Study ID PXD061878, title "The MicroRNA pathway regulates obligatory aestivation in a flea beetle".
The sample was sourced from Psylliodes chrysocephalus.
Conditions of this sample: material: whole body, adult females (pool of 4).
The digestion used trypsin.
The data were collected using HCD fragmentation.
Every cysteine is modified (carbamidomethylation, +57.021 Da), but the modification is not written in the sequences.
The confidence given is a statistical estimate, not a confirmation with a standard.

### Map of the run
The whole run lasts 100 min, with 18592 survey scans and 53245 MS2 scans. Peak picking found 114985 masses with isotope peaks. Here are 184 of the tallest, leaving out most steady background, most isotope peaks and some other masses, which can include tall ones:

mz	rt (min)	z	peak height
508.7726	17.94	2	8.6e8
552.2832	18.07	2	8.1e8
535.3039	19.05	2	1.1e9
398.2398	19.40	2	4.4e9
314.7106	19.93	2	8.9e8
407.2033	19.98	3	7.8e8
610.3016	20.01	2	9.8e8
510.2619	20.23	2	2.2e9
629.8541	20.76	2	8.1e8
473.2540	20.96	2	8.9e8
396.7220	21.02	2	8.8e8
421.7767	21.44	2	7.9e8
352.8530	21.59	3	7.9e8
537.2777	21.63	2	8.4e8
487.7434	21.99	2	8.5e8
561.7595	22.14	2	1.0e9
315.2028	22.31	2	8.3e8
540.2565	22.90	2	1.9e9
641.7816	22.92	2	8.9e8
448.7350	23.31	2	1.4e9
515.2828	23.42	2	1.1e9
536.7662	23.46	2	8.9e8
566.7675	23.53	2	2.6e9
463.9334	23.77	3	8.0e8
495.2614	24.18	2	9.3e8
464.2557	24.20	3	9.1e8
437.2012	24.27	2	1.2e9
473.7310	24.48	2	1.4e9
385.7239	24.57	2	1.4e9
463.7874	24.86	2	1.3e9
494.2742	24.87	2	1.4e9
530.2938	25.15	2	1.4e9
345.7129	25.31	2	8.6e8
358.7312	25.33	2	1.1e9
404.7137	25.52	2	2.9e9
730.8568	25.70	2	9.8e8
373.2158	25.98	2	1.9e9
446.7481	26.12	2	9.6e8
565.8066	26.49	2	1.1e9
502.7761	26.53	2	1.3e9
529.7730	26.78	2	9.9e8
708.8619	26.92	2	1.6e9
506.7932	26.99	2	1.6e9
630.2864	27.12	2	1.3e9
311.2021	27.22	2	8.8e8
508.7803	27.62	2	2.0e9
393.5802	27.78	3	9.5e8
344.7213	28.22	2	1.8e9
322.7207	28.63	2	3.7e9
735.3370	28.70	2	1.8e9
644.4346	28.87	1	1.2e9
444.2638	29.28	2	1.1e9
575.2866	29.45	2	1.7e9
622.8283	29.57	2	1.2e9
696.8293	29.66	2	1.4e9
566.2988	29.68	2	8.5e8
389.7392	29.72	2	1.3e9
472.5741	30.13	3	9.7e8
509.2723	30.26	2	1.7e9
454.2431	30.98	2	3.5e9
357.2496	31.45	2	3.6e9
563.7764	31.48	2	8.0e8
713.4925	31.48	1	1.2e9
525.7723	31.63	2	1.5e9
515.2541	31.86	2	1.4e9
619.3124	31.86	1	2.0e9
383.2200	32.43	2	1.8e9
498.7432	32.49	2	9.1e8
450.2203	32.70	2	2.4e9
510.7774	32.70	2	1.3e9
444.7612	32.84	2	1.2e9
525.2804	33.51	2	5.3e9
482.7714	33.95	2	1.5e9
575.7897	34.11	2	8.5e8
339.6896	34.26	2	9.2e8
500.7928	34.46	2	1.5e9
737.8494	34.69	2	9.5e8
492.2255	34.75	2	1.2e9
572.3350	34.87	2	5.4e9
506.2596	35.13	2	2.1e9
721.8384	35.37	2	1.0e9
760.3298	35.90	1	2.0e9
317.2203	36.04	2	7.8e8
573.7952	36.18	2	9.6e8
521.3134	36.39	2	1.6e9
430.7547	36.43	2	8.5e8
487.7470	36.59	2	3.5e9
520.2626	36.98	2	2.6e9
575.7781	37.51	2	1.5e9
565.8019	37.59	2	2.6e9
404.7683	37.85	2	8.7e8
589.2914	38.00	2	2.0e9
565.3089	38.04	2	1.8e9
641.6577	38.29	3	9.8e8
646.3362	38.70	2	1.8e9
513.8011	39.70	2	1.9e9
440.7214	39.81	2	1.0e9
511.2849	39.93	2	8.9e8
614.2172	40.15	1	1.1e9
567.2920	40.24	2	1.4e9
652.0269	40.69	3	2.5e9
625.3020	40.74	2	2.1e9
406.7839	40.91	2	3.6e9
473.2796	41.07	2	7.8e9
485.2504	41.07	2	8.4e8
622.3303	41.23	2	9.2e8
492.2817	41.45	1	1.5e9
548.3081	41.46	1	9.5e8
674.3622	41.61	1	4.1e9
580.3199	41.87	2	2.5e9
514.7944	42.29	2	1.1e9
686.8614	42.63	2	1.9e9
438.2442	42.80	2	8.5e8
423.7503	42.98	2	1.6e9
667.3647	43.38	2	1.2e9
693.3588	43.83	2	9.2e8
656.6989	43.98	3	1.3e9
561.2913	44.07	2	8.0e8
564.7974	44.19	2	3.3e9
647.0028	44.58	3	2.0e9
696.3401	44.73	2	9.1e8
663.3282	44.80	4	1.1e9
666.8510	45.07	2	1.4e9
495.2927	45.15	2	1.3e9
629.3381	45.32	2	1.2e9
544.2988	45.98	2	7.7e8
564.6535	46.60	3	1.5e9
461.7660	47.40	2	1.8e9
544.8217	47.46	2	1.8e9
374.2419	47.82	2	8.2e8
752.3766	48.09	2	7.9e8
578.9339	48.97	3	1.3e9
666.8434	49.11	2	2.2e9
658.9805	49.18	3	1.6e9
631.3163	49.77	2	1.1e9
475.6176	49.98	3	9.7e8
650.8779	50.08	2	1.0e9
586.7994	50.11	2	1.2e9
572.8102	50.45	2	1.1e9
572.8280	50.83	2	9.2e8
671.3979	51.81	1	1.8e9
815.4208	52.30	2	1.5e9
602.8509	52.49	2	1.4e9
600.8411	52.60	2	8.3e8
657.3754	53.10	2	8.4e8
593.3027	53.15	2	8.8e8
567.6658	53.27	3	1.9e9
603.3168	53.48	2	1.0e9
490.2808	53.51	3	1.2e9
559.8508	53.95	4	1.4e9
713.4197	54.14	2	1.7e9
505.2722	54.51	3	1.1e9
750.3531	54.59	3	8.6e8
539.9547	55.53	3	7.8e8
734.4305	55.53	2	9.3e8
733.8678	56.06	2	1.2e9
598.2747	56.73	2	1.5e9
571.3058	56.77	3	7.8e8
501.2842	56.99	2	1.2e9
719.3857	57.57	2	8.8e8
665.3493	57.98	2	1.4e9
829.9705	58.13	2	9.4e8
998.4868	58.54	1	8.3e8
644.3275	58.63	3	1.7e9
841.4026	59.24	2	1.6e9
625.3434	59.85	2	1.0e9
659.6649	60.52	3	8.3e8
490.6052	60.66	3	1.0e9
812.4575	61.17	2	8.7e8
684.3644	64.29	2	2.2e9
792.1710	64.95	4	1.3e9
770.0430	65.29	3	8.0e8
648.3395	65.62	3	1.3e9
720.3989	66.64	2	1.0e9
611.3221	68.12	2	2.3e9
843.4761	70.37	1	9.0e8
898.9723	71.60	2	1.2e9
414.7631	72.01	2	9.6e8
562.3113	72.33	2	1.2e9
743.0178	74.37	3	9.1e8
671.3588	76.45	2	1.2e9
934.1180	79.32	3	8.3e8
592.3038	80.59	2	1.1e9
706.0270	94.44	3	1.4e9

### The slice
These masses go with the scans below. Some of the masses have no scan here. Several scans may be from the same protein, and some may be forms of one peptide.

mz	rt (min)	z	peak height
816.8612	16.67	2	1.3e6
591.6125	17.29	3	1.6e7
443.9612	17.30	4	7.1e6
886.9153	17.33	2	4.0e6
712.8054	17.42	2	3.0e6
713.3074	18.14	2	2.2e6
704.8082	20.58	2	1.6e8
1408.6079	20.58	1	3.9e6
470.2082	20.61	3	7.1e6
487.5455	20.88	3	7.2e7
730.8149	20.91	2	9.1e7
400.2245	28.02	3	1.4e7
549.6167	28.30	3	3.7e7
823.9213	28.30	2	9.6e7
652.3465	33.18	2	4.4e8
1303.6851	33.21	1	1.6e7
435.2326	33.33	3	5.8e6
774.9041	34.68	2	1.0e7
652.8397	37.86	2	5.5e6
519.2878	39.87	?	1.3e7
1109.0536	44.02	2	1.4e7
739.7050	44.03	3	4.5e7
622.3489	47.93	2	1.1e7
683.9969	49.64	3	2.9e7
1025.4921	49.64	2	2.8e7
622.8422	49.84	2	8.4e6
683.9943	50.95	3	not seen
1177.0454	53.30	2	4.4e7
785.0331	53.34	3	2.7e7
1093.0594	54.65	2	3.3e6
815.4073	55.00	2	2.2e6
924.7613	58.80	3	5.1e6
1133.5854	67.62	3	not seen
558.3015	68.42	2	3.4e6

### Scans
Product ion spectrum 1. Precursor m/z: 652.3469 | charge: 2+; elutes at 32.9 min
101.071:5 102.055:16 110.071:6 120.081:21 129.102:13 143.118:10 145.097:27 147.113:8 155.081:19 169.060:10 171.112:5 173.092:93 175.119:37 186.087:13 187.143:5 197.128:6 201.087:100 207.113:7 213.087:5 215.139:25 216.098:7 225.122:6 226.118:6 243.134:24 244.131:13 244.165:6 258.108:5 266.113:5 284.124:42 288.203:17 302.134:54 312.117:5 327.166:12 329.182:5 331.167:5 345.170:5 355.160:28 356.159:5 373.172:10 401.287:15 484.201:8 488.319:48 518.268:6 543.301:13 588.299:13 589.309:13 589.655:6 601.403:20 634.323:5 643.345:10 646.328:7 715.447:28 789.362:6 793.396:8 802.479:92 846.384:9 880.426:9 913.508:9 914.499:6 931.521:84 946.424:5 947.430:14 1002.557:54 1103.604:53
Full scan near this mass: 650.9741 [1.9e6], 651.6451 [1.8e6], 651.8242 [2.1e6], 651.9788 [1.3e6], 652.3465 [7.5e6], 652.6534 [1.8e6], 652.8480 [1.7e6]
Proposed peptide: AETAESNLSLIR
Conf.: almost certain, 99%
Source protein: Paramyosin (PSYICH_LOCUS13448, A0A9P0GES1)
Marked peaks: 102.055 -> Imm-E, 173.092 -> a2, 175.119 -> y1, 201.087 -> b2, 284.124 -> b3-H2O, 288.203 -> y2, 302.134 -> b3, 355.160 -> b4-H2O, 373.172 -> b4, 401.287 -> y3, 484.201 -> b5-H2O, 488.319 -> y4, 543.301 -> y10-H2O++, 601.403 -> y5, 643.345 -> precursor-H2O++, 715.447 -> y6, 802.479 -> y7, 913.508 -> y8-H2O, 914.499 -> y8-NH3, 931.521 -> y8, 1002.557 -> y9, 1103.604 -> y10
Likely interfering peptide: LTKDEVDQFSFQSQQR (3+), giving 215.139 -> b2, 518.268 -> y4, 646.328 -> y5, 793.396 -> y6, 880.426 -> y7

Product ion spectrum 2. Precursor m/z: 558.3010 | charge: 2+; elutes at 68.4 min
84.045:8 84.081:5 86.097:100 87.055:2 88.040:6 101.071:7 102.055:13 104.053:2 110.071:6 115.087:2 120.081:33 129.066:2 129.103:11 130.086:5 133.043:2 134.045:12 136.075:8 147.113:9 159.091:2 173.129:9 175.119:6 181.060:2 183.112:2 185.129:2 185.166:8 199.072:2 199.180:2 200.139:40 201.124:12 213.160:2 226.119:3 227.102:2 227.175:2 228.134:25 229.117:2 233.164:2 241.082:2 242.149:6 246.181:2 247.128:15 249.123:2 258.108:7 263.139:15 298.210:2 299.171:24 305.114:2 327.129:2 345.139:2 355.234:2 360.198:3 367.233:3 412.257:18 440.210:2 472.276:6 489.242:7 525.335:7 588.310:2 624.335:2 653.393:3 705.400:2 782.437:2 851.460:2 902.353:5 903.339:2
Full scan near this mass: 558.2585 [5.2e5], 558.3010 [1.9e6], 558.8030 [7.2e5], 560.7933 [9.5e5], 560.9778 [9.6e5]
Proposed peptide: NIALLQESLD
Conf.: almost certain, 99%
Source protein: Paramyosin (PSYICH_LOCUS13448, A0A9P0GES1)
Marked peaks: 84.045 -> Imm-E-H2O, 86.097 -> Imm-L/I, 87.055 -> a1, 88.040 -> Imm-D, 101.071 -> Imm-Q, 102.055 -> Imm-E, 134.045 -> y1, 173.129 -> int SL-CO, 183.112 -> int SL-H2O, 185.129 -> int IA, 199.180 -> int LL-CO, 200.139 -> a2, 201.124 -> int SL, 227.175 -> int LL, 228.134 -> b2, 229.117 -> y2-H2O, 242.149 -> int LQ, 247.128 -> y2, 258.108 -> int QE, 298.210 -> int IAL, 299.171 -> b3, 327.129 -> int QES-H2O, 345.139 -> int QES, 355.234 -> int LLQ, 412.257 -> b4, 525.335 -> b5, 653.393 -> b6, 782.437 -> b7, 851.460 -> b8-H2O

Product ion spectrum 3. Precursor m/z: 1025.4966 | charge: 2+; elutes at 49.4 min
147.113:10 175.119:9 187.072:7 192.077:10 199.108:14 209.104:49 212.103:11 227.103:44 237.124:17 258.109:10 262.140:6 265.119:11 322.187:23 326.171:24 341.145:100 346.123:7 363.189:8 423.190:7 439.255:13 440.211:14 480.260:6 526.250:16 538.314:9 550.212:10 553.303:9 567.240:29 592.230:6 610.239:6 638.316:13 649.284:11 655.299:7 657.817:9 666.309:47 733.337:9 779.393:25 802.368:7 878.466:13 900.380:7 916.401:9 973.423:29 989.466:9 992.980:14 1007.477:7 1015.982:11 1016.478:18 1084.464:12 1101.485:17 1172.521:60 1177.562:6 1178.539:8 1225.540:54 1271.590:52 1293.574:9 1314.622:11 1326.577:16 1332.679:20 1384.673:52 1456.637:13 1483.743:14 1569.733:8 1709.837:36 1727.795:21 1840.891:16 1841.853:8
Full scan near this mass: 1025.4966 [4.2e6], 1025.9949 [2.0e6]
Proposed peptide: PENPEVIVAQGNFEYTDK
Conf.: almost certain, 99%
Source protein: Uncharacterized protein (PSYICH_LOCUS5827, A0A9P0CQN0)
Marked peaks: 147.113 -> y1, 199.108 -> a2, 212.103 -> int NP, 227.103 -> b2, 237.124 -> int YT-CO, 262.140 -> y2, 265.119 -> int YT, 326.171 -> int PEV, 341.145 -> b3, 363.189 -> y3, 439.255 -> int PEVI, 440.211 -> int NPEV, 526.250 -> y4, 550.212 -> b5-NH3, 567.240 -> b5, 638.316 -> a6, 649.284 -> b6-NH3, 655.299 -> y5, 666.309 -> b6, 779.393 -> b7, 802.368 -> y6, 878.466 -> b8, 916.401 -> y7, 973.423 -> y8, 1016.478 -> precursor-H2O++, 1084.464 -> y9-NH3, 1101.485 -> y9, 1172.521 -> y10, 1271.590 -> y11, 1384.673 -> y12, 1483.743 -> y13, 1709.837 -> y15

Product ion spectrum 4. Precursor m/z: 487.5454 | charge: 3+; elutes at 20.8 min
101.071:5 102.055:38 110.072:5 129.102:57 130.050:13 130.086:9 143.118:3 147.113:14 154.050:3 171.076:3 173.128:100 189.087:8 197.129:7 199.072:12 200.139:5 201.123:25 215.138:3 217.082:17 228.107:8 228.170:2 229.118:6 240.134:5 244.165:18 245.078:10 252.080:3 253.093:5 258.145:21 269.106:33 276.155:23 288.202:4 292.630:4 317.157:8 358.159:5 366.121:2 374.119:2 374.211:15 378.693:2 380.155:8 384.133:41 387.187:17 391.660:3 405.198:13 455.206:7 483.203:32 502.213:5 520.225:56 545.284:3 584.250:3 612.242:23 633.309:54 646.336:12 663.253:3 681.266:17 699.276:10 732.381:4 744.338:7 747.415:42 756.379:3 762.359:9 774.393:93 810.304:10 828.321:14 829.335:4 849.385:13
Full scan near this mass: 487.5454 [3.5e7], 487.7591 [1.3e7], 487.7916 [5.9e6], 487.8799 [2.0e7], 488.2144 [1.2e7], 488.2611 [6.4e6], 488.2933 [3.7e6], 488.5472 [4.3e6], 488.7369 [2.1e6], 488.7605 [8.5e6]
Proposed peptide: MHDVESELDEEK
Conf.: almost certain, 99%
Source protein: Paramyosin (PSYICH_LOCUS13448, A0A9P0GES1)
Marked peaks: 102.055 -> Imm-E, 110.072 -> Imm-H, 129.102 -> y1-H2O, 130.086 -> y1-NH3, 147.113 -> y1, 189.087 -> int ES-CO, 199.072 -> int ES-H2O, 201.123 -> int VE-CO, 217.082 -> int ES, 229.118 -> int VE, 245.078 -> int DE, 253.093 -> int HD, 258.145 -> y2-H2O, 269.106 -> b2, 276.155 -> y2, 317.157 -> y5++, 358.159 -> int ELD, 366.121 -> b3-H2O, 374.119 -> int DEE, 384.133 -> b3, 387.187 -> y3-H2O, 405.198 -> y3, 455.206 -> a4, 483.203 -> b4, 502.213 -> y4-H2O, 520.225 -> y4, 584.250 -> a5, 612.242 -> b5, 633.309 -> y5, 681.266 -> b6-H2O, 699.276 -> b6, 744.338 -> y6-H2O, 762.359 -> y6, 810.304 -> b7-H2O, 828.321 -> b7, 849.385 -> y7

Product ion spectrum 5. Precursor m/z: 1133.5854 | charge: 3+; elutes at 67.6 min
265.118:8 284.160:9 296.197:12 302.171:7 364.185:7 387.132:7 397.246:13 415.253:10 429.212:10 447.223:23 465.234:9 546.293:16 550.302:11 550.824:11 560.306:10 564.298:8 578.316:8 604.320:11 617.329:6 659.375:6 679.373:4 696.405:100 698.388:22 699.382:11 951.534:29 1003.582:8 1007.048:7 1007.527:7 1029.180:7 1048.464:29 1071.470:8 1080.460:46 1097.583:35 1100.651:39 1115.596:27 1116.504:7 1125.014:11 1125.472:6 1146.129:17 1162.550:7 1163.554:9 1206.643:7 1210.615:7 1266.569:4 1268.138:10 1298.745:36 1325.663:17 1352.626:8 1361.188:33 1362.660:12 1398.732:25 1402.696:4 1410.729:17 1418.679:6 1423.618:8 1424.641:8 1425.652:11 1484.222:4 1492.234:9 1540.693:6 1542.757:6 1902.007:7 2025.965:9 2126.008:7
Proposed peptide: ISLTYVADDEGGFQPQGAHLPTPPPIPPNIQK isolated at M+1
Conf.: highly likely, 90%
Source protein: Uncharacterized protein (PSYICH_LOCUS5827, A0A9P0CQN0)
Marked peaks: 265.118 -> int TY, 284.160 -> int SLT-H2O, 296.197 -> b3-H2O, 302.171 -> int SLT, 364.185 -> int TYV, 397.246 -> b4-H2O, 415.253 -> b4, 465.234 -> int SLTY, 550.824 -> y10++, 560.306 -> b5-H2O, 578.316 -> b5, 604.320 -> int PQGAHL, 659.375 -> b6-H2O, 679.373 -> y6-NH3, 696.405 -> y6, 951.534 -> y18++, 1003.582 -> y9, 1007.048 -> y19-NH3++, 1100.651 -> y10, 1146.129 -> y22++, 1268.138 -> y24++, 1298.745 -> y12, 1325.663 -> y25++, 1361.188 -> y26++, 1410.729 -> y27++, 1492.234 -> y28++, 1542.757 -> y29++

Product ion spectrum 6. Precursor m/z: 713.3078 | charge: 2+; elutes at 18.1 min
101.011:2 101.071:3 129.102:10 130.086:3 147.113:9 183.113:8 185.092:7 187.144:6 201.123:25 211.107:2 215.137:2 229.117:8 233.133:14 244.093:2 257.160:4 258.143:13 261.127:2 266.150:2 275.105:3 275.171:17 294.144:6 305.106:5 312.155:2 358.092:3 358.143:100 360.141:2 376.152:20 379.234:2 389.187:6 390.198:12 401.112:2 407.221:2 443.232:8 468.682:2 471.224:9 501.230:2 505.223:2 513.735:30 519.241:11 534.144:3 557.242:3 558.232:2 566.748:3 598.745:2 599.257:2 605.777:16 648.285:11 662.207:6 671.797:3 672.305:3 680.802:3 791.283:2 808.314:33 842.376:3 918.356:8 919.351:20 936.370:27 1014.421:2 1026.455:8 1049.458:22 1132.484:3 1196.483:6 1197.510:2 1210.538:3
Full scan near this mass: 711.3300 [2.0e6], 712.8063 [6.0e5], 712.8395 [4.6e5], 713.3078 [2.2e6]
Proposed peptide: EVM(ox)IQCEEDQK isolated at M+1
Conf.: almost certain, 99%
Source protein: Paramyosin (PSYICH_LOCUS13448, A0A9P0GES1)
Marked peaks: 101.071 -> Imm-Q, 129.102 -> y1-H2O, 130.086 -> y1-NH3, 147.113 -> y1, 201.123 -> a2, 211.107 -> b2-H2O, 229.117 -> b2, 233.133 -> int M(ox)I-CO, 244.093 -> int DQ, 257.160 -> y2-H2O, 258.143 -> y2-NH3, 261.127 -> int M(ox)I, 275.171 -> y2, 312.155 -> b3-CH4SO, 358.143 -> b3-H2O, 376.152 -> b3, 389.187 -> int M(ox)IQ, 390.198 -> y3, 468.682 -> y7++, 471.224 -> b4-H2O, 501.230 -> y4-H2O, 519.241 -> y4, 566.748 -> y9-CH4SO++, 598.745 -> y9++, 648.285 -> y5, 680.802 -> precursor-CH4SO++, 791.283 -> y6-NH3, 808.314 -> y6, 842.376 -> b7-CH4SO, 918.356 -> y7-H2O, 919.351 -> y7-NH3, 936.370 -> y7, 1049.458 -> y8, 1196.483 -> y9

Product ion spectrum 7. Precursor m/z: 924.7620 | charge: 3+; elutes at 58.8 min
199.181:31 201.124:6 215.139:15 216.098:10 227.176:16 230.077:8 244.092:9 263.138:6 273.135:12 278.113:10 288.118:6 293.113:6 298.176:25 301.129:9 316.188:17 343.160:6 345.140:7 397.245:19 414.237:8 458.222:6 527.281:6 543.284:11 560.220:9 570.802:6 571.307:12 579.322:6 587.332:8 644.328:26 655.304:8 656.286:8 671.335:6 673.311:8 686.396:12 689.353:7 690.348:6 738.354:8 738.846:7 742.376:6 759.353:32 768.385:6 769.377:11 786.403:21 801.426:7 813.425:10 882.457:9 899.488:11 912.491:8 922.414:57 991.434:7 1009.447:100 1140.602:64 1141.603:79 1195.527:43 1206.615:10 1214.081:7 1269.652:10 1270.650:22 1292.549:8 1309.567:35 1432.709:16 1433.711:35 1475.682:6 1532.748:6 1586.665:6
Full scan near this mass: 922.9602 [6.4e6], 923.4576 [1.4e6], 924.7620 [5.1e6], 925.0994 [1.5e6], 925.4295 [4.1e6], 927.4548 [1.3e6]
Proposed peptide: IISQTNEITADGGYNWSYDTEN(-nh3)GIK
Conf.: more likely than not, 70%
Source protein: Uncharacterized protein (PSYICH_LOCUS5827, A0A9P0CQN0), if the peptide is right
Marked peaks: 199.181 -> a2, 201.124 -> int IS, 215.139 -> int IT, 216.098 -> int SQ, 227.176 -> b2, 230.077 -> int DGG, 244.092 -> int NE, 263.138 -> y5-H2O++, 273.135 -> int NW-CO, 278.113 -> int YN, 288.118 -> int TAD, 301.129 -> int NW, 345.140 -> int TNE, 414.237 -> y4, 458.222 -> int TNEI, 543.284 -> y5, 644.328 -> y6, 759.353 -> y7, 768.385 -> b7-H2O, 769.377 -> b7-NH3, 786.403 -> b7, 882.457 -> b8-NH3, 899.488 -> b8, 922.414 -> y8, 991.434 -> y9-H2O, 1009.447 -> y9, 1195.527 -> y10, 1292.549 -> y11-NH3, 1309.567 -> y11, 1586.665 -> y14

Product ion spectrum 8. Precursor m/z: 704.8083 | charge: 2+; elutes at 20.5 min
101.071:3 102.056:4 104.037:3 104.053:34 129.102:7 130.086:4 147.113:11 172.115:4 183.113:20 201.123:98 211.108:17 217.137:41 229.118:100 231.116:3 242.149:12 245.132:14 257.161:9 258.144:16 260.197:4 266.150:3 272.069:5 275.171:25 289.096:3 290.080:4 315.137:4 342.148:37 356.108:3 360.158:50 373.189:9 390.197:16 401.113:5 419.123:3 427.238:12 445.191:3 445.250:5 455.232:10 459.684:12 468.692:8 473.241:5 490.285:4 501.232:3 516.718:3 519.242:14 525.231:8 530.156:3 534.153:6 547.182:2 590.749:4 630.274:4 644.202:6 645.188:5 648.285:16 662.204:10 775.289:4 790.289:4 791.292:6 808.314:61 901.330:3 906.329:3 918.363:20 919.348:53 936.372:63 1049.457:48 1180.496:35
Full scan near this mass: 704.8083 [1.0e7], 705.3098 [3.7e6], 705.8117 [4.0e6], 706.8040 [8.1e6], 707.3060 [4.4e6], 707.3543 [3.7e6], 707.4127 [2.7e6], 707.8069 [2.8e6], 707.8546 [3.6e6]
Proposed peptide: EVMIQCEEDQK
Conf.: almost certain, 99%
Source protein: Paramyosin (PSYICH_LOCUS13448, A0A9P0GES1)
Marked peaks: 101.071 -> Imm-Q, 102.056 -> a1, 104.053 -> Imm-M, 129.102 -> y1-H2O, 130.086 -> y1-NH3, 147.113 -> y1, 201.123 -> a2, 211.108 -> b2-H2O, 217.137 -> int MI-CO, 229.118 -> b2, 231.116 -> int VM, 242.149 -> int IQ, 245.132 -> int MI, 257.161 -> y2-H2O, 258.144 -> y2-NH3, 272.069 -> int CE-H2O, 275.171 -> y2, 289.096 -> int QC, 290.080 -> int CE, 342.148 -> b3-H2O, 360.158 -> b3, 373.189 -> int MIQ, 390.197 -> y3, 401.113 -> int CEE-H2O, 419.123 -> int CEE, 445.250 -> a4, 455.232 -> b4-H2O, 459.684 -> y7-H2O++, 468.692 -> y7++, 473.241 -> b4, 501.232 -> y4-H2O, 516.718 -> y8-NH3++, 519.242 -> y4, 525.231 -> y8++, 534.153 -> int CEED, 547.182 -> int QCEE, 590.749 -> y9++, 630.274 -> y5-H2O, 648.285 -> y5, 791.292 -> y6-NH3, 808.314 -> y6, 918.363 -> y7-H2O, 919.348 -> y7-NH3, 936.372 -> y7, 1049.457 -> y8, 1180.496 -> y9

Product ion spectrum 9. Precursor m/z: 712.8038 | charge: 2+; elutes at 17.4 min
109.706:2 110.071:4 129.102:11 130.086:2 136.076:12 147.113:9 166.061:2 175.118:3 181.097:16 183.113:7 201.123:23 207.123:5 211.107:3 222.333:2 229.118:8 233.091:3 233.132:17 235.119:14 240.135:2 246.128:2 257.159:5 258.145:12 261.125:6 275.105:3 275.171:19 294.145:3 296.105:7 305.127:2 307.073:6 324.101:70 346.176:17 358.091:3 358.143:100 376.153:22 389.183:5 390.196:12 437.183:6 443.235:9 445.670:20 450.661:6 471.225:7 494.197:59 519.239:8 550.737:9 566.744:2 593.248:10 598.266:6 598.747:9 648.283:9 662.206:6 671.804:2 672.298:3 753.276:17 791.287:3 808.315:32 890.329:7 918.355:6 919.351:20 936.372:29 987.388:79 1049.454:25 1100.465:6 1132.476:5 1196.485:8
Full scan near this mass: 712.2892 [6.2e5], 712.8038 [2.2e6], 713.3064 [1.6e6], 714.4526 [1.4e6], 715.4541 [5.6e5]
Compared with scan 8, this peptide measures about 15.99 Da heavier. Recurring here: scan 8's y1, y2, y3, y4, y5, y6, y7 and y8. Moved by the same mass, divided by the ion's charge: that scan's b3 to 376.153, y9 to 1196.485, y9++ to 598.747.
Proposed peptide: EVM(ox)IQCEEDQK
Conf.: almost certain, 99%
Source protein: Paramyosin (PSYICH_LOCUS13448, A0A9P0GES1)
Marked peaks: 129.102 -> y1-H2O, 130.086 -> y1-NH3, 147.113 -> y1, 201.123 -> a2, 211.107 -> b2-H2O, 229.118 -> b2, 233.132 -> int M(ox)I-CO, 257.159 -> y2-H2O, 258.145 -> y2-NH3, 261.125 -> int M(ox)I, 275.171 -> y2, 358.143 -> b3-H2O, 376.153 -> b3, 389.183 -> int M(ox)IQ, 390.196 -> y3, 471.225 -> b4-H2O, 519.239 -> y4, 598.747 -> y9++, 648.283 -> y5, 791.287 -> y6-NH3, 808.315 -> y6, 918.355 -> y7-H2O, 919.351 -> y7-NH3, 936.372 -> y7, 1049.454 -> y8, 1196.485 -> y9
Likely interfering peptide: YCIPHCSGGCGR (2+), giving 175.118 -> y1, 324.101 -> b2, 437.183 -> b3, 593.248 -> y6, 753.276 -> y7, 890.329 -> y8, 987.388 -> y9, 1100.465 -> y10

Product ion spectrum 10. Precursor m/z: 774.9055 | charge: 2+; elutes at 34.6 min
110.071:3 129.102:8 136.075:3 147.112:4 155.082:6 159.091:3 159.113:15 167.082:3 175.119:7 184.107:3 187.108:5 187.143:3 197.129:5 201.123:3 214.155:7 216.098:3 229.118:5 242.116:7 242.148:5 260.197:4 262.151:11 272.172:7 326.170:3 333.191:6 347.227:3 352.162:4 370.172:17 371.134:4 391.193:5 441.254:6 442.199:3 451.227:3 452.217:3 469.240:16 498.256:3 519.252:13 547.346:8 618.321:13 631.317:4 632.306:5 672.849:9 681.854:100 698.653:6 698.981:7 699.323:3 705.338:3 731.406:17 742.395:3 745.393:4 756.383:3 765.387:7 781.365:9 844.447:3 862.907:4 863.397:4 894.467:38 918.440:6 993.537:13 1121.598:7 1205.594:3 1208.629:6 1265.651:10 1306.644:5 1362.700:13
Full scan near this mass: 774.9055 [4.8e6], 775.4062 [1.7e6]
Proposed peptide: SVPGSQVYLVQESR
Conf.: almost certain, 99%
Source protein: Paramyosin (PSYICH_LOCUS13448, A0A9P0GES1)
Marked peaks: 136.075 -> Imm-Y, 155.082 -> int PG, 159.113 -> a2, 175.119 -> y1, 187.108 -> b2, 197.129 -> int VP, 216.098 -> int SQ, 262.151 -> y2, 370.172 -> int PGSQ, 391.193 -> y3, 469.240 -> int PGSQV, 519.252 -> y4, 618.321 -> y5, 632.306 -> int PGSQVY, 672.849 -> y12-H2O++, 681.854 -> y12++, 731.406 -> y6, 894.467 -> y7, 993.537 -> y8, 1121.598 -> y9, 1208.629 -> y10, 1265.651 -> y11, 1362.700 -> y12

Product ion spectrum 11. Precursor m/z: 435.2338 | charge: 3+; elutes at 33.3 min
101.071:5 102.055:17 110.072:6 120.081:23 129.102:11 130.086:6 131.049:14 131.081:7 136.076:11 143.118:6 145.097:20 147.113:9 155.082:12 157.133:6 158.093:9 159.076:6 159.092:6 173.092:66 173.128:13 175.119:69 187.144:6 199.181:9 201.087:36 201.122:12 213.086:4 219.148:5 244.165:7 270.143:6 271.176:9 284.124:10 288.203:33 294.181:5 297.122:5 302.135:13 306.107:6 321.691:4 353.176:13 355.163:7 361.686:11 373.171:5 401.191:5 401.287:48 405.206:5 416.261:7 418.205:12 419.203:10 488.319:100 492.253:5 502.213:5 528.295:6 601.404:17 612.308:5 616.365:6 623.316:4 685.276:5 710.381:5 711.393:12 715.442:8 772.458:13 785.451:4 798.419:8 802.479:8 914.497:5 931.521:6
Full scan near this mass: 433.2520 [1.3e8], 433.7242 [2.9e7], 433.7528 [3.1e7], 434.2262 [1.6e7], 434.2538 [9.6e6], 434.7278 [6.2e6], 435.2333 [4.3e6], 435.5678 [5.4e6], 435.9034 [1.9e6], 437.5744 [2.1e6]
The same neutral mass as scan 1, in a different charge state and at about the same time. The peaks in common include that scan's y1, y2, y3, y4, y5, y6, y7 and y8.
Proposed peptide: AETAESNLSLIR
Conf.: almost certain, 99%
Source protein: Paramyosin (PSYICH_LOCUS13448, A0A9P0GES1)
Marked peaks: 102.055 -> Imm-E, 158.093 -> y1-NH3, 173.092 -> a2, 173.128 -> int LS-CO, 175.119 -> y1, 201.087 -> b2, 201.122 -> int LS, 271.176 -> y2-NH3, 284.124 -> b3-H2O, 288.203 -> y2, 302.135 -> b3, 355.163 -> b4-H2O, 373.171 -> b4, 401.287 -> y3, 488.319 -> y4, 502.213 -> b5, 601.404 -> y5, 685.276 -> b7-H2O, 715.442 -> y6, 785.451 -> y7-NH3, 802.479 -> y7, 914.497 -> y8-NH3, 931.521 -> y8

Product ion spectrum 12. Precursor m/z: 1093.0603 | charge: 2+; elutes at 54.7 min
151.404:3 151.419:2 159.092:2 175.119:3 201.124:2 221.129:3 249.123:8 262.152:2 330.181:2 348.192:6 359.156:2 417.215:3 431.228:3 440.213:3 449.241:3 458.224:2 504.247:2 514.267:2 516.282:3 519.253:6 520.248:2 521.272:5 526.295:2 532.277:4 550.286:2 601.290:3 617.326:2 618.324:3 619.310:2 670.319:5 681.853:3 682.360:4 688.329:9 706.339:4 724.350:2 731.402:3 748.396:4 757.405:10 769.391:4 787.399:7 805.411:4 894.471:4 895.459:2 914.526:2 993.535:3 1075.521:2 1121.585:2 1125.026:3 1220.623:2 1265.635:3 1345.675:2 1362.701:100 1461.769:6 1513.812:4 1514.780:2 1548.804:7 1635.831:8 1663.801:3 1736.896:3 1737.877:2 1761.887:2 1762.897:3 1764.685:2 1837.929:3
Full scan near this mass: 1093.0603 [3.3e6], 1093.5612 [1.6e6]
Compared with scan 10, the neutral mass is about 636.31 Da heavier. Shared peaks include scan 10's y5, y6, y7, y8, y9, y11, y12 and y12++.
Proposed peptide: TFVTTSSVPGSQVYLVQESR
Conf.: almost certain, 99%
Source protein: Paramyosin (PSYICH_LOCUS13448, A0A9P0GES1)
Marked peaks: 175.119 -> y1, 201.124 -> int VT, 221.129 -> a2, 249.123 -> b2, 262.152 -> y2, 330.181 -> b3-H2O, 348.192 -> b3, 431.228 -> b4-H2O, 449.241 -> b4, 519.253 -> y4, 532.277 -> b5-H2O, 550.286 -> b5, 601.290 -> y5-NH3, 618.324 -> y5, 619.310 -> b6-H2O, 681.853 -> y12++, 682.360 -> y12++ 13C, 706.339 -> b7-H2O, 724.350 -> b7, 731.402 -> y6, 805.411 -> b8-H2O, 894.471 -> y7, 993.535 -> y8, 1121.585 -> y9, 1265.635 -> y11, 1345.675 -> y12-NH3, 1362.701 -> y12, 1461.769 -> y13, 1548.804 -> y14, 1635.831 -> y15, 1736.896 -> y16, 1837.929 -> y17

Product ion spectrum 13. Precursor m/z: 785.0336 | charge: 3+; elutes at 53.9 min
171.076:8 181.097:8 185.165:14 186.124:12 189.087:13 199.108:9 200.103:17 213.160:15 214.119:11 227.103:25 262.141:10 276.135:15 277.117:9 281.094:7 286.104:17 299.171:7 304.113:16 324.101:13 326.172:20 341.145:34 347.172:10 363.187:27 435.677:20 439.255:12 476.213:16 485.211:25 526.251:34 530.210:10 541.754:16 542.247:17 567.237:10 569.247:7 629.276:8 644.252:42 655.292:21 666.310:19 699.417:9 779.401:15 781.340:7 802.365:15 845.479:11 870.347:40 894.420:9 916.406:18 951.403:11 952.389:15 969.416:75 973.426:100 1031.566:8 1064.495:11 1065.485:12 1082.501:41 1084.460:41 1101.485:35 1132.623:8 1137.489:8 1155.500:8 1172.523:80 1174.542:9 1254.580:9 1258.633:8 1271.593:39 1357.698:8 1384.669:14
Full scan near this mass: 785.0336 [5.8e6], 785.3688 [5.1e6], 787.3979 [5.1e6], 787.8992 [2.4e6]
Against scan 3, this peptide measures about 303.10 Da heavier. The peaks in common include that scan's y5, y6, y7, y8, y9, y10, y11 and y12. Moved by the same mass: that scan's b2 to 530.210 (b5 here), b3 to 644.252 (b6 here), b5 to 870.347 (b8 here), b6 to 969.416 (b9 here), b7 to 1082.501 (b10 here).
Proposed peptide: TSDPENPEVIVAQGNFEYTDK
Conf.: almost certain, 99%
Source protein: Uncharacterized protein (PSYICH_LOCUS5827, A0A9P0CQN0)
Marked peaks: 171.076 -> b2-H2O, 185.165 -> int VI-CO, 189.087 -> b2, 199.108 -> int PE-CO, 200.103 -> int AQ, 213.160 -> int VI, 227.103 -> int PE, 262.141 -> y2, 277.117 -> int FE, 286.104 -> b3-H2O, 299.171 -> int VAQ, 304.113 -> b3, 326.172 -> int PEV, 341.145 -> int PEN, 363.187 -> y3, 439.255 -> int PEVI, 526.251 -> y4, 530.210 -> b5, 567.237 -> int PENPE, 644.252 -> b6, 655.292 -> y5, 666.310 -> int PENPEV, 802.365 -> y6, 870.347 -> b8, 916.406 -> y7, 951.403 -> b9-H2O, 952.389 -> b9-NH3, 969.416 -> b9, 973.426 -> y8, 1064.495 -> b10-H2O, 1082.501 -> b10, 1084.460 -> y9-NH3, 1101.485 -> y9, 1155.500 -> y10-NH3, 1172.523 -> y10, 1271.593 -> y11, 1384.669 -> y12

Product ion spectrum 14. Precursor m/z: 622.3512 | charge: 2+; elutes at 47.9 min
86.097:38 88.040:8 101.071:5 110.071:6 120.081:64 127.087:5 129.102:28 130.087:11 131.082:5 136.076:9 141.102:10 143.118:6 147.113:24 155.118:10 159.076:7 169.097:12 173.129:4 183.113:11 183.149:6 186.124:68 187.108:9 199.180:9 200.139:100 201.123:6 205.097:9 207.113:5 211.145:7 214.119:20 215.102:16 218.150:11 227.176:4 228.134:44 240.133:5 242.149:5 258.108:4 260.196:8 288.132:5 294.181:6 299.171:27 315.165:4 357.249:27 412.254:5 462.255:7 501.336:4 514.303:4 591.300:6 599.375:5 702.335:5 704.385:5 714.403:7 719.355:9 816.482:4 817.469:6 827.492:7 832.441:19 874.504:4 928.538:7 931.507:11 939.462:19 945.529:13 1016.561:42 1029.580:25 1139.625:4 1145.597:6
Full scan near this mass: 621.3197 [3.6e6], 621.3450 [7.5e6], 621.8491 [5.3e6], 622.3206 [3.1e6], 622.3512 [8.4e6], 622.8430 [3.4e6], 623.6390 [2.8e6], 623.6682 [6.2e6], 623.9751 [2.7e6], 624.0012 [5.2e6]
Against scan 2, the neutral mass is about 128.10 Da heavier. Shared peaks include that scan's b2, b3 and b4.
Proposed peptide: NIALLQESLDK
Conf.: almost certain, 99%
Source protein: Paramyosin (PSYICH_LOCUS13448, A0A9P0GES1)
Marked peaks: 86.097 -> Imm-L/I, 88.040 -> Imm-D, 101.071 -> Imm-Q, 129.102 -> y1-H2O, 130.087 -> y1-NH3, 147.113 -> y1, 200.139 -> a2, 228.134 -> b2, 299.171 -> b3, 412.254 -> b4, 462.255 -> y4, 591.300 -> y5, 702.335 -> y6-NH3, 719.355 -> y6, 832.441 -> y7, 945.529 -> y8, 1016.561 -> y9

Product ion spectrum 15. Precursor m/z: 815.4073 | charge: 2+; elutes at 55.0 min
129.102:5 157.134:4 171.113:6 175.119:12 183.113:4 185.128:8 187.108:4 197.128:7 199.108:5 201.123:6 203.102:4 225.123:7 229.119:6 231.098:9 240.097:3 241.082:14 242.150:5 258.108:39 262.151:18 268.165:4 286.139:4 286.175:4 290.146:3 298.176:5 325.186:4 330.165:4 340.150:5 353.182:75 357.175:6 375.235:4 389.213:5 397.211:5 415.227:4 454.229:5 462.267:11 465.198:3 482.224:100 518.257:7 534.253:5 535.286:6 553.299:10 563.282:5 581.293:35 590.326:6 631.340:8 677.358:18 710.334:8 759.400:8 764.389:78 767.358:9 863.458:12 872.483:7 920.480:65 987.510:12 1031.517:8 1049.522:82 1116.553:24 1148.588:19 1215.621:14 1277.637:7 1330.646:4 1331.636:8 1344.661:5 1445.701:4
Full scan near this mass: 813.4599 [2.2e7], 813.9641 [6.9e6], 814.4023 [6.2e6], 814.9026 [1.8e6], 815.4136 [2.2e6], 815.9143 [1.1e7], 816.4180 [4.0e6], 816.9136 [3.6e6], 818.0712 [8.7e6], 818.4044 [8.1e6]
Proposed peptide: (pyro)-QLQEVEGVSSQSISR
Conf.: almost certain, 99%
Source protein: Paramyosin (PSYICH_LOCUS13448, A0A9P0GES1)
Marked peaks: 175.119 -> y1, 183.113 -> int SI-H2O, 187.108 -> int VS, 197.128 -> a2, 201.123 -> int SI, 225.123 -> b2, 229.119 -> int EV, 240.097 -> int QE-H2O, 242.150 -> int LQ, 258.108 -> int QE, 262.151 -> y2, 286.139 -> int VEG, 325.186 -> a3, 353.182 -> b3, 357.175 -> int QEV, 375.235 -> y3, 454.229 -> a4, 462.267 -> y4, 465.198 -> b4-NH3, 482.224 -> b4, 553.299 -> a5, 563.282 -> b5-H2O, 581.293 -> b5, 590.326 -> y5, 677.358 -> y6, 710.334 -> b6, 764.389 -> y7, 767.358 -> b7, 863.458 -> y8, 920.480 -> y9, 1031.517 -> y10-H2O, 1049.522 -> y10, 1148.588 -> y11, 1277.637 -> y12
Likely interfering peptide: LATEVEDLQLEVDR (2+), giving 185.128 -> b2, 286.175 -> b3, 290.146 -> y2, 389.213 -> y3, 518.257 -> y4, 631.340 -> y5, 759.400 -> y6, 872.483 -> y7, 987.510 -> y8, 1116.553 -> y9, 1215.621 -> y10, 1344.661 -> y11

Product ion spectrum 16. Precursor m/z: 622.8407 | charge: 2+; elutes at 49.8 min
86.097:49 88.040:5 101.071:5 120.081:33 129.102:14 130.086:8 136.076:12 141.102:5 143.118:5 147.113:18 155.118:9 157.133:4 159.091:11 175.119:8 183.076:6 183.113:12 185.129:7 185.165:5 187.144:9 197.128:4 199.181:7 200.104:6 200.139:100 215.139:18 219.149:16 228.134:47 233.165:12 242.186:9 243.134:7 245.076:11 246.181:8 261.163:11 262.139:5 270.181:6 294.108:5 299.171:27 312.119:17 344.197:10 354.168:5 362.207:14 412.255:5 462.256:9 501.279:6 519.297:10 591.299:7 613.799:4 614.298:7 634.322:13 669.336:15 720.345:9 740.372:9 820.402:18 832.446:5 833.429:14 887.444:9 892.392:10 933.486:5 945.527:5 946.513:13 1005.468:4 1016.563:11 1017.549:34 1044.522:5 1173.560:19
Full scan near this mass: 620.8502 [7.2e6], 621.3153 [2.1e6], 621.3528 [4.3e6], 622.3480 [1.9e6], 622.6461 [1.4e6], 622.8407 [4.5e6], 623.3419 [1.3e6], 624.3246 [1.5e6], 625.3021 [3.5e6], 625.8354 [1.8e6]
Compared with scan 14, this peptide measures about 0.98 Da heavier. Shared peaks include that scan's b2, b3, b4, y1, y4 and y5. Shifted by that mass: scan 14's y6 to 720.345, y7 to 833.429, y8 to 946.513, y9 to 1017.549.
Proposed peptide: NIALLQ(deam)ESLDK
Conf.: almost certain, 99%
Source protein: Paramyosin (PSYICH_LOCUS13448, A0A9P0GES1)
Marked peaks: 86.097 -> Imm-L/I, 88.040 -> Imm-D, 129.102 -> y1-H2O, 130.086 -> y1-NH3, 147.113 -> y1, 157.133 -> int IA-CO, 185.129 -> int IA, 200.139 -> a2, 215.139 -> int LQ(deam)-CO, 228.134 -> b2, 243.134 -> int LQ(deam), 262.139 -> y2, 299.171 -> b3, 412.255 -> b4, 462.256 -> y4, 591.299 -> y5, 720.345 -> y6, 833.429 -> y7, 946.513 -> y8, 1017.549 -> y9

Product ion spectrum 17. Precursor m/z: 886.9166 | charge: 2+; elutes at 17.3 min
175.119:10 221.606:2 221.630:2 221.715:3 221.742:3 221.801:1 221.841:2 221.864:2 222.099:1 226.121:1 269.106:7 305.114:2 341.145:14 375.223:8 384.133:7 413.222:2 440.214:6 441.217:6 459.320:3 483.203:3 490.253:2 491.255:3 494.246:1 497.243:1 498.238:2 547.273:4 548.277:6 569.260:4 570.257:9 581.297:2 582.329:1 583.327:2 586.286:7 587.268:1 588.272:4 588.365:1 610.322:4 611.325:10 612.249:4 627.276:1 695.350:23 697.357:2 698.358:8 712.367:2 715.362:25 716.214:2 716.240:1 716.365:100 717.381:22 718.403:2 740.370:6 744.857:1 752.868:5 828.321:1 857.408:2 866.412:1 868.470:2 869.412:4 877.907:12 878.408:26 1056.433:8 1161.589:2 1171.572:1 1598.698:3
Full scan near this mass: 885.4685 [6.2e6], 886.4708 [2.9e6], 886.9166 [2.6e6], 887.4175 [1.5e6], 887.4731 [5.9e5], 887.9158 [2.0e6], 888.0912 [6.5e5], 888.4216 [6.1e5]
Compared with scan 4, the neutral mass is about 312.20 Da heavier. Recurring here: that scan's b2, b3, b4, b5 and b7. Moved by the same mass: scan 4's y1 to 459.320 (y3 here), y2 to 588.365 (y4 here), y7 to 1161.589 (y9 here).
Proposed peptide: MHDVESELDEEKRR
Conf.: almost certain, 99%
Source protein: Paramyosin (PSYICH_LOCUS13448, A0A9P0GES1)
Marked peaks: 175.119 -> y1, 269.106 -> b2, 384.133 -> b3, 459.320 -> y3, 483.203 -> b4, 581.297 -> y9++, 588.365 -> y4, 612.249 -> b5, 695.350 -> y11++, 752.868 -> y12++, 828.321 -> b7, 877.907 -> precursor-H2O++, 878.408 -> precursor-NH3++, 1056.433 -> b9, 1161.589 -> y9, 1598.698 -> b13

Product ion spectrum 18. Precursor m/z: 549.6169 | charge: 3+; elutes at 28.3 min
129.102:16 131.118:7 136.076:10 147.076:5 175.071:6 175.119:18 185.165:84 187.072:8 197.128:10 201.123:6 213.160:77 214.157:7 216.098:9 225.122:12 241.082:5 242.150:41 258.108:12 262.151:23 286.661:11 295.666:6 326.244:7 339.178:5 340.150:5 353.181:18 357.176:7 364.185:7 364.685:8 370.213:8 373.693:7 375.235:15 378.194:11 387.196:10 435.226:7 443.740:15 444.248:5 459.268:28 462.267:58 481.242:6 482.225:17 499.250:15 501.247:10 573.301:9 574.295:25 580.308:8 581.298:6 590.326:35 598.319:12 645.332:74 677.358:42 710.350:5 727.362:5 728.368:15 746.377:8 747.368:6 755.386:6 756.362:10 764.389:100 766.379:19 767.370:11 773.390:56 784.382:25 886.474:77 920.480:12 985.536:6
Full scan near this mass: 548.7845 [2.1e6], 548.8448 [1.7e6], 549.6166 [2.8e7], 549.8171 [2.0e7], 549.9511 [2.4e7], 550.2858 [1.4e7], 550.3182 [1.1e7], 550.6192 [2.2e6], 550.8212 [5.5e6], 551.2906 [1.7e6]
Relative to scan 15, the neutral mass is about 17.03 Da heavier. The peaks in common include scan 15's y1, y2, y3, y4, y5, y6, y7 and y9. Shifted by that mass: scan 15's b2 to 242.150, b3 to 370.213, b4 to 499.250, b5 to 598.319, b6 to 727.362.
Proposed peptide: QLQEVEGVSSQSISR
Conf.: almost certain, 99%
Source protein: Paramyosin (PSYICH_LOCUS13448, A0A9P0GES1)
Marked peaks: 147.076 -> int SS-CO, 175.071 -> int SS, 175.119 -> y1, 187.072 -> int EG, 201.123 -> int SI, 214.157 -> a2, 216.098 -> int SQ, 225.122 -> b2-NH3, 242.150 -> b2, 258.108 -> int QE, 262.151 -> y2, 286.661 -> y5-H2O++, 295.666 -> y5++, 339.178 -> y6++, 353.181 -> b3-NH3, 357.176 -> int QEV, 370.213 -> b3, 373.693 -> y7-H2O++, 375.235 -> y3, 462.267 -> y4, 481.242 -> b4-H2O, 482.225 -> b4-NH3, 499.250 -> b4, 573.301 -> y5-NH3, 580.308 -> b5-H2O, 581.298 -> b5-NH3, 590.326 -> y5, 598.319 -> b5, 677.358 -> y6, 727.362 -> b6, 746.377 -> y7-H2O, 747.368 -> y7-NH3, 764.389 -> y7, 766.379 -> b7-H2O, 784.382 -> b7, 920.480 -> y9
Likely interfering peptide: IVLQADGNIR (2+), giving 213.160 -> b2, 326.244 -> b3, 459.268 -> y4, 574.295 -> y5, 645.332 -> y6, 773.390 -> y7, 886.474 -> y8, 985.536 -> y9

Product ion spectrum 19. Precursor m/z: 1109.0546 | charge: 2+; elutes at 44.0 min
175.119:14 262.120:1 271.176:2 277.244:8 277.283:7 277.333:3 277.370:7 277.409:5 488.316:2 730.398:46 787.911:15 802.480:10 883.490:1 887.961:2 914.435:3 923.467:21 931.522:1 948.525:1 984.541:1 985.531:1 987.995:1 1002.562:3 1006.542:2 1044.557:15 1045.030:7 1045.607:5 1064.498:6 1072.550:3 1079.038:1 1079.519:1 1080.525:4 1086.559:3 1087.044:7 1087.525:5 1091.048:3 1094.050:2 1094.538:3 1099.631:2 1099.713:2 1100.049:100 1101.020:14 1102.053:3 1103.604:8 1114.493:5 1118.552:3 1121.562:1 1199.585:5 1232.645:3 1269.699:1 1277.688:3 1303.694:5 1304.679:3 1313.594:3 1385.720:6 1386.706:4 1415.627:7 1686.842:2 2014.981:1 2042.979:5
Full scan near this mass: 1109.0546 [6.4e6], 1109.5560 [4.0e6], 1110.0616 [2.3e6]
Against scan 11, the neutral mass is about 913.42 Da heavier. The peaks in common include that scan's y1, y4, y7 and y8. Moved by the same mass: that scan's b2 to 1114.493 (b10 here), b5 to 1415.627 (b13 here).
Proposed peptide: ELEAAEDRAETAESNLSLIR
Conf.: almost certain, 99%
Source protein: Paramyosin (PSYICH_LOCUS13448, A0A9P0GES1)
Marked peaks: 175.119 -> y1, 271.176 -> y2-NH3, 488.316 -> y4, 730.398 -> y13++, 787.911 -> y14++, 802.480 -> y7, 887.961 -> y16++, 914.435 -> b8, 923.467 -> y17++, 931.522 -> y8, 984.541 -> y9-H2O, 985.531 -> y9-NH3, 987.995 -> y18++, 1002.562 -> y9, 1086.559 -> y10-NH3, 1100.049 -> precursor-H2O++, 1103.604 -> y10, 1114.493 -> b10, 1232.645 -> y11, 1303.694 -> y12, 1415.627 -> b13, 1686.842 -> y15-NH3, 2014.981 -> a19, 2042.979 -> b19

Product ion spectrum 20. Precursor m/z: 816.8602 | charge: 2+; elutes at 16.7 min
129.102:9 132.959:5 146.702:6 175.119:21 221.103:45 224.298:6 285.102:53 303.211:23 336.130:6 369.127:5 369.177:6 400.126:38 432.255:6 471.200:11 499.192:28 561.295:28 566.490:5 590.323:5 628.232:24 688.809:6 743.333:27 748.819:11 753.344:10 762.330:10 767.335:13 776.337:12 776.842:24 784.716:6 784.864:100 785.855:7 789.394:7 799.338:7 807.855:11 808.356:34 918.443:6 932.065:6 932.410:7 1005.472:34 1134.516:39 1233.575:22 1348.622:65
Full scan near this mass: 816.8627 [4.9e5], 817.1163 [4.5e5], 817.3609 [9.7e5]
Proposed peptide: M(ox)HDVESELDEEKR
Conf.: almost certain, 99%
Source protein: Paramyosin (PSYICH_LOCUS13448, A0A9P0GES1)
Marked peaks: 175.119 -> y1, 221.103 -> b2-CH4SO, 285.102 -> b2, 303.211 -> y2, 400.126 -> b3, 432.255 -> y3, 471.200 -> a4, 499.192 -> b4, 561.295 -> y4, 628.232 -> b5, 743.333 -> y12++, 789.394 -> y6, 807.855 -> precursor-H2O++, 808.356 -> precursor-NH3++, 918.443 -> y7, 1005.472 -> y8, 1134.516 -> y9, 1233.575 -> y10, 1348.622 -> y11

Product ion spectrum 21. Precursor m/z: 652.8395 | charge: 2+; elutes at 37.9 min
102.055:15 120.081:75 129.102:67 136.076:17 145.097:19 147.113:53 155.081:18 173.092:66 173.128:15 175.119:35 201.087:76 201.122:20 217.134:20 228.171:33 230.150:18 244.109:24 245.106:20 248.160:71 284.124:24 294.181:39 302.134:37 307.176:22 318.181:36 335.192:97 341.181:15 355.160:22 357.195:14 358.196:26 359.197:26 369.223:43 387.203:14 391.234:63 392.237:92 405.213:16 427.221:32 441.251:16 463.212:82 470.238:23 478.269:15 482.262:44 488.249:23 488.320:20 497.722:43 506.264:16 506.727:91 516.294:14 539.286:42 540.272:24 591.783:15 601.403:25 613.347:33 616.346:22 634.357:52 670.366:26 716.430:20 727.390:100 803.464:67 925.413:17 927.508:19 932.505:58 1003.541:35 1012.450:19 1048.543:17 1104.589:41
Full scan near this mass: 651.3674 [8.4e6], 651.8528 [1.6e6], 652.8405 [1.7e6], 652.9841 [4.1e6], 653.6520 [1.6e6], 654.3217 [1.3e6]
Against scan 11, this peptide measures about 0.98 Da heavier. The peaks in common include that scan's b2, b3, y1, y4 and y5. Moved by the same mass: that scan's y6 to 716.430, y7 to 803.464, y8 to 932.505.
Proposed peptide: AETAESN(deam)LSLIR
Conf.: almost certain, 99%
Source protein: Paramyosin (PSYICH_LOCUS13448, A0A9P0GES1)
Marked peaks: 102.055 -> Imm-E, 173.092 -> a2, 175.119 -> y1, 201.087 -> b2, 284.124 -> b3-H2O, 302.134 -> b3, 355.160 -> b4-H2O, 488.320 -> y4, 601.403 -> y5, 716.430 -> y6, 803.464 -> y7, 932.505 -> y8, 1003.541 -> y9, 1104.589 -> y10

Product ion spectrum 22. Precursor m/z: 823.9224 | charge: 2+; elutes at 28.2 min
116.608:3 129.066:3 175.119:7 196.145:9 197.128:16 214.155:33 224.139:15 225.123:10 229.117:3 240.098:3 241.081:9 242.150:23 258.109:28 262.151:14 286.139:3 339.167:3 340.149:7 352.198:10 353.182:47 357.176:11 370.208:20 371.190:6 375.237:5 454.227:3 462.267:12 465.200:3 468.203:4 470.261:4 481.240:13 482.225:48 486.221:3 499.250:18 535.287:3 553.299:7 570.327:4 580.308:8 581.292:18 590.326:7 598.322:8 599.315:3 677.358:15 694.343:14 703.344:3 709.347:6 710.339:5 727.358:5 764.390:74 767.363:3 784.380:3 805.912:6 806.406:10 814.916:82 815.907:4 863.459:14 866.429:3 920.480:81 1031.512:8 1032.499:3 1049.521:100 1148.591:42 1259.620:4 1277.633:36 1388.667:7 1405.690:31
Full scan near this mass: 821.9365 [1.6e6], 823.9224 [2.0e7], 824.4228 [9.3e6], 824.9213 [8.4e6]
The same neutral mass as scan 18, in a different charge state and at about the same time. Recurring here: that scan's y1, y2, y3, y4, y5, y6, y7 and y9.
Proposed peptide: QLQEVEGVSSQSISR
Conf.: almost certain, 99%
Source protein: Paramyosin (PSYICH_LOCUS13448, A0A9P0GES1)
Marked peaks: 175.119 -> y1, 214.155 -> a2, 224.139 -> b2-H2O, 225.123 -> b2-NH3, 229.117 -> int EV, 240.098 -> int QE-H2O, 242.150 -> b2, 258.109 -> int QE, 262.151 -> y2, 286.139 -> int VEG, 339.167 -> int QEV-H2O, 352.198 -> b3-H2O, 353.182 -> b3-NH3, 357.176 -> int QEV, 370.208 -> b3, 371.190 -> int LQE, 375.237 -> y3, 462.267 -> y4, 470.261 -> int LQEV, 481.240 -> b4-H2O, 482.225 -> b4-NH3, 486.221 -> int QEVE, 499.250 -> b4, 570.327 -> a5, 580.308 -> b5-H2O, 581.292 -> b5-NH3, 590.326 -> y5, 598.322 -> b5, 677.358 -> y6, 694.343 -> y13-H2O++, 703.344 -> y13++, 709.347 -> b6-H2O, 710.339 -> b6-NH3, 727.358 -> b6, 764.390 -> y7, 767.363 -> b7-NH3, 784.380 -> b7, 814.916 -> precursor-H2O++, 863.459 -> y8, 866.429 -> b8-NH3, 920.480 -> y9, 1031.512 -> y10-H2O, 1032.499 -> y10-NH3, 1049.521 -> y10, 1148.591 -> y11, 1259.620 -> y12-H2O, 1277.633 -> y12, 1388.667 -> y13-NH3, 1405.690 -> y13

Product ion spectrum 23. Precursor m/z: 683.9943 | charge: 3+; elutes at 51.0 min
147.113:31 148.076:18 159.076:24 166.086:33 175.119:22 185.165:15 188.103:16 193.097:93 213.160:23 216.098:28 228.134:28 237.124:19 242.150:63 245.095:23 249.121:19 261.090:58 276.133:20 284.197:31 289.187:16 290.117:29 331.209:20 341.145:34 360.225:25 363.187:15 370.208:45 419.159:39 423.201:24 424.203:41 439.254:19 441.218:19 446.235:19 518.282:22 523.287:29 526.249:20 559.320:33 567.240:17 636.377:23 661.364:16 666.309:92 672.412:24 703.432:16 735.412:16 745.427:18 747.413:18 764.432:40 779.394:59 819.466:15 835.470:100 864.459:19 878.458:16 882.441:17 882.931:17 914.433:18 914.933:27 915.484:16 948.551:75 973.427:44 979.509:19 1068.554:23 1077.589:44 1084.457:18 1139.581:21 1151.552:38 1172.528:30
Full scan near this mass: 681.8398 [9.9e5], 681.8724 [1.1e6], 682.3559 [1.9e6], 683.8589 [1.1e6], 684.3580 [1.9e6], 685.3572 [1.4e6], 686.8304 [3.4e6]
The same neutral mass as scan 3, at another charge, but 2 min later. Shared peaks include that scan's b6, b7, b8, y1, y3, y4, y8 and y10.
Proposed peptide: PENPEVIVAQGNFEYTDK
Conf.: almost certain, 99%
Source protein: Uncharacterized protein (PSYICH_LOCUS5827, A0A9P0CQN0)
Marked peaks: 147.113 -> y1, 341.145 -> b3, 363.187 -> y3, 526.249 -> y4, 567.240 -> b5, 666.309 -> b6, 779.394 -> b7, 878.458 -> b8, 973.427 -> y8, 1084.457 -> y9-NH3, 1172.528 -> y10

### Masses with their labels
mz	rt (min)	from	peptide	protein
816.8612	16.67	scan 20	M(ox)HDVESELDEEKR	Paramyosin (A0A9P0GES1)
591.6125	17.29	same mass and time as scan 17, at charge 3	MHDVESELDEEKRR	Paramyosin (A0A9P0GES1)
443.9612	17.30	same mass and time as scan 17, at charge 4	MHDVESELDEEKRR	Paramyosin (A0A9P0GES1)
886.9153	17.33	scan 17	MHDVESELDEEKRR	Paramyosin (A0A9P0GES1)
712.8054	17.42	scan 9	EVM(ox)IQCEEDQK	Paramyosin (A0A9P0GES1)
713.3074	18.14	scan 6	EVM(ox)IQCEEDQK isolated at M+1	Paramyosin (A0A9P0GES1)
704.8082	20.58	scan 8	EVMIQCEEDQK	Paramyosin (A0A9P0GES1)
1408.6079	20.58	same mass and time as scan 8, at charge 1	EVMIQCEEDQK	Paramyosin (A0A9P0GES1)
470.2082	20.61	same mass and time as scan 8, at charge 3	EVMIQCEEDQK	Paramyosin (A0A9P0GES1)
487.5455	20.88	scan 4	MHDVESELDEEK	Paramyosin (A0A9P0GES1)
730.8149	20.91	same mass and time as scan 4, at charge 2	MHDVESELDEEK	Paramyosin (A0A9P0GES1)
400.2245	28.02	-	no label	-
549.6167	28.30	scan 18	QLQEVEGVSSQSISR	Paramyosin (A0A9P0GES1)
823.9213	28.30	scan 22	QLQEVEGVSSQSISR	Paramyosin (A0A9P0GES1)
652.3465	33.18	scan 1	AETAESNLSLIR	Paramyosin (A0A9P0GES1)
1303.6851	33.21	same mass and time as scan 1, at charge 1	AETAESNLSLIR	Paramyosin (A0A9P0GES1)
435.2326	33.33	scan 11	AETAESNLSLIR	Paramyosin (A0A9P0GES1)
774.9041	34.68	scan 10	SVPGSQVYLVQESR	Paramyosin (A0A9P0GES1)
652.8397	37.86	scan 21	AETAESN(deam)LSLIR	Paramyosin (A0A9P0GES1)
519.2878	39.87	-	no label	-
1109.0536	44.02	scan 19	ELEAAEDRAETAESNLSLIR	Paramyosin (A0A9P0GES1)
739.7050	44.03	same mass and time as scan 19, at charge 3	ELEAAEDRAETAESNLSLIR	Paramyosin (A0A9P0GES1)
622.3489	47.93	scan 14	NIALLQESLDK	Paramyosin (A0A9P0GES1)
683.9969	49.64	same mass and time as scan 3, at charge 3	PENPEVIVAQGNFEYTDK	Uncharacterized protein (A0A9P0CQN0)
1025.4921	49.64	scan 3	PENPEVIVAQGNFEYTDK	Uncharacterized protein (A0A9P0CQN0)
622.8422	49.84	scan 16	NIALLQ(deam)ESLDK	Paramyosin (A0A9P0GES1)
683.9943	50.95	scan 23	PENPEVIVAQGNFEYTDK	Uncharacterized protein (A0A9P0CQN0)
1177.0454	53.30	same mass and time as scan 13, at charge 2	TSDPENPEVIVAQGNFEYTDK	Uncharacterized protein (A0A9P0CQN0)
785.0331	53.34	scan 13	TSDPENPEVIVAQGNFEYTDK	Uncharacterized protein (A0A9P0CQN0)
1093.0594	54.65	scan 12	TFVTTSSVPGSQVYLVQESR	Paramyosin (A0A9P0GES1)
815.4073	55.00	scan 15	(pyro)-QLQEVEGVSSQSISR	Paramyosin (A0A9P0GES1)
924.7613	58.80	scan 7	IISQTNEITADGGYNWSYDTEN(-nh3)GIK (uncertain)	Uncharacterized protein (A0A9P0CQN0), if the peptide is right
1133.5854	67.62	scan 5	ISLTYVADDEGGFQPQGAHLPTPPPIPPNIQK isolated at M+1	Uncharacterized protein (A0A9P0CQN0)
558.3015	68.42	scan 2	NIALLQESLD	Paramyosin (A0A9P0GES1)

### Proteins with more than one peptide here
- Scans 1, 2, 4, 6, 8, 9, 10, 11, 12, 14, 15, 16, 17, 18, 19, 20, 21 and 22: 11 peptides of Paramyosin (PSYICH_LOCUS13448, A0A9P0GES1). These scans cover residues 748-761, 778-799, 810-824, 831-850 and 855-874 of its 878 residues.
- Scans 3, 5, 13 and 23: 3 peptides of Uncharacterized protein (PSYICH_LOCUS5827, A0A9P0CQN0). These scans cover residues 62-82 and 87-118 of its 137 residues. Scan 7 may belong here too.